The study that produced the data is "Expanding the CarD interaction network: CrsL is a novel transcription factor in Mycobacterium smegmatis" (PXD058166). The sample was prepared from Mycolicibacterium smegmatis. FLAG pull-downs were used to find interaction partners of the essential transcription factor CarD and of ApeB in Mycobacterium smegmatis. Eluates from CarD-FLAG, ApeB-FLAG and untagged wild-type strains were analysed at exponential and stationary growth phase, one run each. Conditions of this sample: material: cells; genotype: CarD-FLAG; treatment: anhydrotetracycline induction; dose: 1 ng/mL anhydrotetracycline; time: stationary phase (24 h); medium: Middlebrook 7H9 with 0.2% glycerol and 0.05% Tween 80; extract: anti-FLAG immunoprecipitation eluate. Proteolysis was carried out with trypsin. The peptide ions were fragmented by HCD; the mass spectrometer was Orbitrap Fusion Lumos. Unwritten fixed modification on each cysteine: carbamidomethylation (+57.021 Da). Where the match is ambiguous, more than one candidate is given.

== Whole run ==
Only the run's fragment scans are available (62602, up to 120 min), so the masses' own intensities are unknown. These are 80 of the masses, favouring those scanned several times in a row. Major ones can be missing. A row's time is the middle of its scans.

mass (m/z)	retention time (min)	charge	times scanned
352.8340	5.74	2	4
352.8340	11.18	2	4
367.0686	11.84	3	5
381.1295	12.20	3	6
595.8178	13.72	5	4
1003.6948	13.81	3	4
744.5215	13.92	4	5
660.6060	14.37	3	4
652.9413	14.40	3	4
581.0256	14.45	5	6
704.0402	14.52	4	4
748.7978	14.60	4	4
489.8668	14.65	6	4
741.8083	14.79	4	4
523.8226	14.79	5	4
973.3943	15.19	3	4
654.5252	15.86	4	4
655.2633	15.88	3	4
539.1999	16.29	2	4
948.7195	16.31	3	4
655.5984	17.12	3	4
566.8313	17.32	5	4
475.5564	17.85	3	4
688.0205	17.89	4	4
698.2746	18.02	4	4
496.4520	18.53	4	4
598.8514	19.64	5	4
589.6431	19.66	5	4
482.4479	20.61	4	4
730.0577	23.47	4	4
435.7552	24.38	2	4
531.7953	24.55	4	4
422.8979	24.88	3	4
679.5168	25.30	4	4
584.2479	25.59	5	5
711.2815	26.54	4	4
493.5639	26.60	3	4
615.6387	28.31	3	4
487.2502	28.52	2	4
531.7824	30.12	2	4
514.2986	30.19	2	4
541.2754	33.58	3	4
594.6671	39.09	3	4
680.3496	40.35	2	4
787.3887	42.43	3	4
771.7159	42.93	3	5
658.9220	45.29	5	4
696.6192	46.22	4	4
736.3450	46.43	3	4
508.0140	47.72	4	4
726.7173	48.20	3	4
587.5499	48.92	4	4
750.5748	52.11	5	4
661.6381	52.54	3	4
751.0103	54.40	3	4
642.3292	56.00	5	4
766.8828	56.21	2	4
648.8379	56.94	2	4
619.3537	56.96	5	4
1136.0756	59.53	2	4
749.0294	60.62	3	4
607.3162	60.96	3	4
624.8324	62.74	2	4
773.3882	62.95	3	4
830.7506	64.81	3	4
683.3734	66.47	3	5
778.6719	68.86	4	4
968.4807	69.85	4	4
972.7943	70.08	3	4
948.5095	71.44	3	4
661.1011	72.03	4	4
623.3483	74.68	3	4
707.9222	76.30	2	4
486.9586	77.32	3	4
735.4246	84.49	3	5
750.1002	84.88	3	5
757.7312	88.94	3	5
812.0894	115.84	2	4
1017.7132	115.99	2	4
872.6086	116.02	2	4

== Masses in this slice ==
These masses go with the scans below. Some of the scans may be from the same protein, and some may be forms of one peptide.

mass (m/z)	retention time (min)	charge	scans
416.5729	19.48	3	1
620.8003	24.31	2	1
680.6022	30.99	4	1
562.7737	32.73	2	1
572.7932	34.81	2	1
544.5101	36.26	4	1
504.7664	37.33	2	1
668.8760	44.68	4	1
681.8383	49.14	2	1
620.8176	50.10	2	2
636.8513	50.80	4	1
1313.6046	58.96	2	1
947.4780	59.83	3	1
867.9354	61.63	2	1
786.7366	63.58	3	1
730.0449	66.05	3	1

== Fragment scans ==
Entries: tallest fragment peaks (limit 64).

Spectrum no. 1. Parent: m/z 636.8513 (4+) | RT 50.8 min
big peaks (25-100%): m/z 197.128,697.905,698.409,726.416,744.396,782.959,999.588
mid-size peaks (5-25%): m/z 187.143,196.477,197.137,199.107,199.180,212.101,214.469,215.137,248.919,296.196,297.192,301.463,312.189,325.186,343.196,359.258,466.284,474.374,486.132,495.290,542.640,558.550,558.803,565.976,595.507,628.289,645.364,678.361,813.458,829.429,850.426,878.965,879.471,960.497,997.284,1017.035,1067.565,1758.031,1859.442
Fragment matches: 829.43 y_14++, 878.97 y_15++, 960.50 y_16++, 1017.04 y_17++, 678.36 y_17+++, 1067.57 y_18++, 744.40 y_19+++, 558.55 y_19++++, 215.14 b_2, 197.13 b_2-H2O, 296.20 b_3-H2O, 187.14 a_2, 297.19 KPA internal, 312.19 PTL internal, 558.80 y_19++++ M+1
Candidates, best first:
  ITVPTLYVWSDRDIAITEKPAR (strong, 90%)
Protein: Hydrolase, alpha/beta fold family protein (MSMEG_3287, A0QXG0)

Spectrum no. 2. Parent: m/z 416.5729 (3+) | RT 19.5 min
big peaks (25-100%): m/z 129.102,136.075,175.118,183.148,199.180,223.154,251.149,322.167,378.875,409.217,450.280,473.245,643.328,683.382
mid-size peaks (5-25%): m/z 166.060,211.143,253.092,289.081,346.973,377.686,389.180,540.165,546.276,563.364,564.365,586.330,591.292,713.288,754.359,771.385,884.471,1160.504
Fragment matches: 175.12 y_1, 409.22 y_3, 546.28 y_4, 643.33 y_5, 322.17 y_5++, 771.39 y_6, 884.47 y_7, 378.88 y_9+++, 251.15 b_2, 754.36 y_6-NH3, 377.69 y_6-NH3++, 223.15 a_2, 136.08 imm(Y)
Candidates, best first:
  IHLLQPHYAR (very strong, 99%)
Protein: Methoxy mycolic acid synthase 1 (MSMEG_0913, A0QQX8)
Apparently also in the isolation window: KLAHLPLPNSR, charge 3, m/z 415.92; its peaks: 450.28 b_4, 473.25 y_4, 563.36 b_5, 586.33 y_5, 683.38 y_6

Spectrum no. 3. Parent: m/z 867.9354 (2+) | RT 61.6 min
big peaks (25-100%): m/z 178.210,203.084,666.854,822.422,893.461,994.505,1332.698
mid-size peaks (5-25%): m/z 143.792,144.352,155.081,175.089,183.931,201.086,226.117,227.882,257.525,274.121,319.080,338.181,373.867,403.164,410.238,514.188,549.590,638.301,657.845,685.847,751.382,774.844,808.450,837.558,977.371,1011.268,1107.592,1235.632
Fragment matches: 338.18 y_2, 638.30 y_4, 751.38 y_5, 822.42 y_6, 893.46 y_7, 994.51 y_8, 1107.59 y_9, 1332.70 y_12, 666.85 y_12++, 203.08 b_2, 274.12 b_3, 403.16 b_4, 657.85 y_12-H2O++, 175.09 a_2, 155.08 PG internal, 201.09 AE internal, 226.12 PGA internal
Candidates, best first:
  AMAEPGALTAALNWYR (very strong, 99%)
Protein: Hydrolase, alpha/beta fold family protein (MSMEG_3287, A0QXG0)

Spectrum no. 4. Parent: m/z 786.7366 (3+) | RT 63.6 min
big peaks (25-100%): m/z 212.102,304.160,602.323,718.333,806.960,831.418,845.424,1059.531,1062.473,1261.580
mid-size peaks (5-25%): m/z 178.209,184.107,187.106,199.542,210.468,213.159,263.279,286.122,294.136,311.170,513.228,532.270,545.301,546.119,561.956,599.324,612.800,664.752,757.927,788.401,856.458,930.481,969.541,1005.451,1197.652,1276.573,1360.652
Fragment matches: 304.16 y_2, 545.30 y_5, 602.32 y_6, 788.40 y_7, 845.42 y_8, 1005.45 y_9, 1062.47 y_10, 1276.57 y_12, 856.46 b_8, 969.54 b_9, 1197.65 b_11, 599.32 b_11++, 286.12 PGM internal
Candidates, best first:
  LDLKPGMTLLDVGCGWGGALER (very strong, 99%)
Protein: Methoxy mycolic acid synthase 1 (MSMEG_0913, A0QQX8)

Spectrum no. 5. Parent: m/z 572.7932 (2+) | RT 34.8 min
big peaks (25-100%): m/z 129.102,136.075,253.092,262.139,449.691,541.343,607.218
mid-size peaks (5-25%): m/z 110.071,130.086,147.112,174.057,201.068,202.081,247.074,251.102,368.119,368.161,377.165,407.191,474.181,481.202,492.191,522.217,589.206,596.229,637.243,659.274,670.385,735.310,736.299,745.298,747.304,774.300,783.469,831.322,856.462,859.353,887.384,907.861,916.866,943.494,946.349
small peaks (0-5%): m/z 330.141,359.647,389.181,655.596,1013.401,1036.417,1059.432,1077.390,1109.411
Fragment matches: 541.34 y_5, 670.39 y_6, 856.46 y_7, 943.49 y_8, 202.08 b_2
Candidates, best first:
  NSSWEPIVGR (strong, 90%)
Protein: Hydrolase, alpha/beta fold family protein (MSMEG_3287, A0QXG0)

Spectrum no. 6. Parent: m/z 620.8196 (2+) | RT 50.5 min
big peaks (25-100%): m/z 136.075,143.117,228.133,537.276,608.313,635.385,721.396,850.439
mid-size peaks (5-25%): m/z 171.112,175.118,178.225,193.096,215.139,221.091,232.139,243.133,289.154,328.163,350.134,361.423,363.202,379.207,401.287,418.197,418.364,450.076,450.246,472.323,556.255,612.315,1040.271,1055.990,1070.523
Fragment matches: 175.12 y_1, 232.14 y_2, 379.21 y_3, 450.25 y_4, 537.28 y_5, 608.31 y_6, 721.40 y_7, 850.44 y_8, 1070.52 y_10, 171.11 b_2, 228.13 b_3, 143.12 a_2, 193.10 GY-CO internal, 215.14 EI-CO internal, 221.09 GY internal, 243.13 EI internal, 350.13 GYE internal, 136.08 imm(Y)
Candidates, best first:
  GLGYEIASAFGR (very strong, 99%)
Protein: Deazaflavin-dependent nitroreductase family protein (MSMEG_5215, A0R2S3)

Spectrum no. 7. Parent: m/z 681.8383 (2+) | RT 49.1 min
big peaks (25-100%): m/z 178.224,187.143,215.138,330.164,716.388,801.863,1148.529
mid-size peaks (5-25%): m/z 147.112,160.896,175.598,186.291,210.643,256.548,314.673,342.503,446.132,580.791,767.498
Fragment matches: 147.11 y_1, 716.39 y_7, 1148.53 y_10, 215.14 b_2, 330.16 b_3, 187.14 a_2
Candidates, best first:
  TLDMWAANLEAK (strong, 90%)
Protein: Methoxy mycolic acid synthase 1 (MSMEG_0913, A0QQX8)

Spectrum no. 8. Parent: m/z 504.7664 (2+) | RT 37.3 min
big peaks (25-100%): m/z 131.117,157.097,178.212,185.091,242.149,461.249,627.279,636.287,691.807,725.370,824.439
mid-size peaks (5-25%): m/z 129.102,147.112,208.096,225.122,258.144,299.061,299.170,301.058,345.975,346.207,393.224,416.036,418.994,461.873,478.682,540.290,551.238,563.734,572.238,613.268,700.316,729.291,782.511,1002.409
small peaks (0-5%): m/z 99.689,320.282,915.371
Fragment matches: 393.22 y_3, 540.29 y_4, 725.37 y_6, 824.44 y_7, 461.25 y_8++, 185.09 b_2, 157.10 a_2
Candidates, best first:
  SPVGQFFAR (very strong, 99%)
Protein: Deazaflavin-dependent nitroreductase family protein (MSMEG_5215, A0R2S3)

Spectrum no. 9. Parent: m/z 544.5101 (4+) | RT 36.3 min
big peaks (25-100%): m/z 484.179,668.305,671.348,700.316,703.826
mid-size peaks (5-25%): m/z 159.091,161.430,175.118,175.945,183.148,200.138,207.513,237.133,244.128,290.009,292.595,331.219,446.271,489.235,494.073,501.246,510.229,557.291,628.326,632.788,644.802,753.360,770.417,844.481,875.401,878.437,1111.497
Fragment matches: 875.40 y_6, 644.80 y_10++, 244.13 b_2, 557.29 b_5, 628.33 b_6, 700.32 y_11-NH3++
Candidates, best first:
  KDEAIAMQGQEVYDRYMK (strong, 90%)
Protein: Methoxy mycolic acid synthase 1 (MSMEG_0913, A0QQX8)

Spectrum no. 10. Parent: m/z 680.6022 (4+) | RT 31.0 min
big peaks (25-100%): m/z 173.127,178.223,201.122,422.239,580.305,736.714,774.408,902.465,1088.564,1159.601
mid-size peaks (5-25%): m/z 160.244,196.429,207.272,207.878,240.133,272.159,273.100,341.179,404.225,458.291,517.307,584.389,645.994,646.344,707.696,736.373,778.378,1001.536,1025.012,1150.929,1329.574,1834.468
Fragment matches: none made
Candidates, best first: no confident match

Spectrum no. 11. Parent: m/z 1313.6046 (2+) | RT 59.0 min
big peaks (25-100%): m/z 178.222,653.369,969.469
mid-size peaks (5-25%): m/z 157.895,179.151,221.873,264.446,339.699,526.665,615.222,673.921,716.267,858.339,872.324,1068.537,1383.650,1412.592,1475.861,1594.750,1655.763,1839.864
Fragment matches: none made
Candidates, best first: no reliable match

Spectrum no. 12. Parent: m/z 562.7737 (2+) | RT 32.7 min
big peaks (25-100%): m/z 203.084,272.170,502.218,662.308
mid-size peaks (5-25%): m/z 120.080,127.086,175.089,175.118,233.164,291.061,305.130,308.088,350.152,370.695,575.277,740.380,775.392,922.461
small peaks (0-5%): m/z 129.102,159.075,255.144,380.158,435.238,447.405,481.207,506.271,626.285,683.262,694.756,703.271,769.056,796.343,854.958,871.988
Fragment matches: 175.12 y_1, 272.17 y_2, 575.28 y_5, 662.31 y_6, 775.39 y_7, 922.46 y_8, 203.08 b_2, 350.15 b_3, 255.14 y_2-NH3, 175.09 a_2, 120.08 imm(F)
Candidates, best first:
  AMFLSTSDPR (very strong, 99%)
Protein: Hydrolase, alpha/beta fold family protein (MSMEG_3287, A0QXG0)

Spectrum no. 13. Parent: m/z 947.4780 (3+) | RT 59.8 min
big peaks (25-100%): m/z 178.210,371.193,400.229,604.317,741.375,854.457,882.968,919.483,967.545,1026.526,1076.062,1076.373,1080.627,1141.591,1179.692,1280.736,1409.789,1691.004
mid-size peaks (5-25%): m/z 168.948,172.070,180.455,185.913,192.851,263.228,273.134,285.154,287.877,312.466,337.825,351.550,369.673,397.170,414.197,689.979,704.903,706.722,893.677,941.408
Fragment matches: 400.23 y_3, 604.32 y_5, 741.38 y_6, 371.19 y_6++, 854.46 y_7, 967.55 y_8, 1080.63 y_9, 1179.69 y_10, 1280.74 y_11, 704.90 y_13++, 882.97 y_17++, 1026.53 y_20++, 1076.06 y_21++, 172.07 b_2, 285.15 b_3, 414.20 b_4, 397.17 b_4-NH3
Candidates, best first:
  GNLEFEVSEAGPSDGATVILLHGFPQR (very strong, 99%)
Protein: Hydrolase, alpha/beta fold family protein (MSMEG_3287, A0QXG0)

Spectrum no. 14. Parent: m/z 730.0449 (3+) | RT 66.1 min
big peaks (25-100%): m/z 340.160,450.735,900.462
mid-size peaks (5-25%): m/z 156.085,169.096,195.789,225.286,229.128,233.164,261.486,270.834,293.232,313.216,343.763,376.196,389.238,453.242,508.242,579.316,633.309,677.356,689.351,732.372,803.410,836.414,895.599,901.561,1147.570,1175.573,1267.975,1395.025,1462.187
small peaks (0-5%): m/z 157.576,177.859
Fragment matches: 389.24 y_3, 633.31 y_5, 732.37 y_6, 803.41 y_7, 900.46 y_8, 450.74 y_8++, 689.35 b_6, 836.41 b_7, 1175.57 b_11, 233.16 a_2, 1147.57 a_11, 169.10 PA internal, 340.16 PGGQ internal, 453.24 PGGQL internal
Candidates, best first:
  FIGEEIFPGGQLPAVEDIEK (strong, 90%)
Protein: Methoxy mycolic acid synthase 1 (MSMEG_0913, A0QQX8)

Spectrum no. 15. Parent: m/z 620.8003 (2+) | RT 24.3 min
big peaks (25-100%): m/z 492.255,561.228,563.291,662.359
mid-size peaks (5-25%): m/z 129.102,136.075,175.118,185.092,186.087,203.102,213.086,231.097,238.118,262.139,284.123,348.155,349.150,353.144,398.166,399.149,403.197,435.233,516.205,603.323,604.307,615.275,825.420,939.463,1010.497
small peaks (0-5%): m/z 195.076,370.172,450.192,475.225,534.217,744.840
Fragment matches: 175.12 y_1, 435.23 y_3, 492.26 y_4, 563.29 y_5, 662.36 y_6, 825.42 y_7, 939.46 y_8, 1010.50 y_9, 231.10 b_2, 475.23 y_4-NH3, 213.09 b_2-H2O, 284.12 b_3-H2O, 398.17 b_4-H2O, 399.15 b_4-NH3, 561.23 b_5-H2O, 203.10 a_2, 186.09 AN internal, 349.15 ANY internal, 136.08 imm(Y)
Candidates, best first:
  ETANYVAGPYR (very strong, 99%)
Protein: Hydrolase, alpha/beta fold family protein (MSMEG_3287, A0QXG0)

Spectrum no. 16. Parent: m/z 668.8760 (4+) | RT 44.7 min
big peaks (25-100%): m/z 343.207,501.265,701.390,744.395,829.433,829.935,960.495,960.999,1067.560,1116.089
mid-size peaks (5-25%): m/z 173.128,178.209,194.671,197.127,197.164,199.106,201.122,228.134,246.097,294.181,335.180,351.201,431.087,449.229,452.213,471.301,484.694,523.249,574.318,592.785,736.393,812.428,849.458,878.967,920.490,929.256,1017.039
Relative to scan 1, the neutral mass is about 128.10 Da heavier. Shared peaks include scan 1's y_14++, y_15++, y_16++, y_17++, y_18++ and y_19+++.
Fragment matches: 343.21 y_3, 471.30 y_4, 701.39 y_6, 351.20 y_6++, 736.39 y_13++, 829.43 y_14++, 878.97 y_15++, 960.50 y_16++, 1017.04 y_17++, 1067.56 y_18++, 1116.09 y_19++, 744.40 y_19+++, 173.13 TV-CO internal, 197.13 VP internal, 199.11 PT internal, 201.12 TV internal, 574.32 PTLYV internal, 829.94 y_14++ M+1, 961.00 y_16++ M+1
Candidates, best first:
  KITVPTLYVWSDRDIAITEKPAR (strong, 90%)
Protein: Hydrolase, alpha/beta fold family protein (MSMEG_3287, A0QXG0)

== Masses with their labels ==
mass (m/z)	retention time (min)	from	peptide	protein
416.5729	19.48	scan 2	IHLLQPHYAR	Methoxy mycolic acid synthase 1 (A0QQX8)
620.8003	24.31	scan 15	ETANYVAGPYR	Hydrolase, alpha/beta fold family protein (A0QXG0)
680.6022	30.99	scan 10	unknown	-
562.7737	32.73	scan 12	AMFLSTSDPR	Hydrolase, alpha/beta fold family protein (A0QXG0)
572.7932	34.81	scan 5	NSSWEPIVGR	Hydrolase, alpha/beta fold family protein (A0QXG0)
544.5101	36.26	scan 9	KDEAIAMQGQEVYDRYMK	Methoxy mycolic acid synthase 1 (A0QQX8)
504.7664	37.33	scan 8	SPVGQFFAR	Deazaflavin-dependent nitroreductase family protein (A0R2S3)
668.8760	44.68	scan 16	KITVPTLYVWSDRDIAITEKPAR	Hydrolase, alpha/beta fold family protein (A0QXG0)
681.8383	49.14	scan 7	TLDMWAANLEAK	Methoxy mycolic acid synthase 1 (A0QQX8)
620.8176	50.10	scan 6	GLGYEIASAFGR	Deazaflavin-dependent nitroreductase family protein (A0R2S3)
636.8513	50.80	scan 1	ITVPTLYVWSDRDIAITEKPAR	Hydrolase, alpha/beta fold family protein (A0QXG0)
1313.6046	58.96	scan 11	unknown	-
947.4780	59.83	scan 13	GNLEFEVSEAGPSDGATVILLHGFPQR	Hydrolase, alpha/beta fold family protein (A0QXG0)
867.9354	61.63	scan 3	AMAEPGALTAALNWYR	Hydrolase, alpha/beta fold family protein (A0QXG0)
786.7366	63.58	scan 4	LDLKPGMTLLDVGCGWGGALER	Methoxy mycolic acid synthase 1 (A0QQX8)
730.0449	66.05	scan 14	FIGEEIFPGGQLPAVEDIEK	Methoxy mycolic acid synthase 1 (A0QQX8)

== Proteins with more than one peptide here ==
- Scans 1, 3, 5, 12, 13, 15 and 16: 7 peptides of Hydrolase, alpha/beta fold family protein (MSMEG_3287, A0QXG0). These scans cover residues 7-43, 188-213 and 222-255 of its 287 residues.
- Scans 2, 4, 7, 9 and 14: 5 peptides of Methoxy mycolic acid synthase 1 (MSMEG_0913, A0QQX8). These scans cover residues 63-84, 197-216 and 228-267 of its 290 residues.
- Scans 6 and 8: 2 peptides of Deazaflavin-dependent nitroreductase family protein (MSMEG_5215, A0R2S3). These scans cover residues 13-33 of its 164 residues.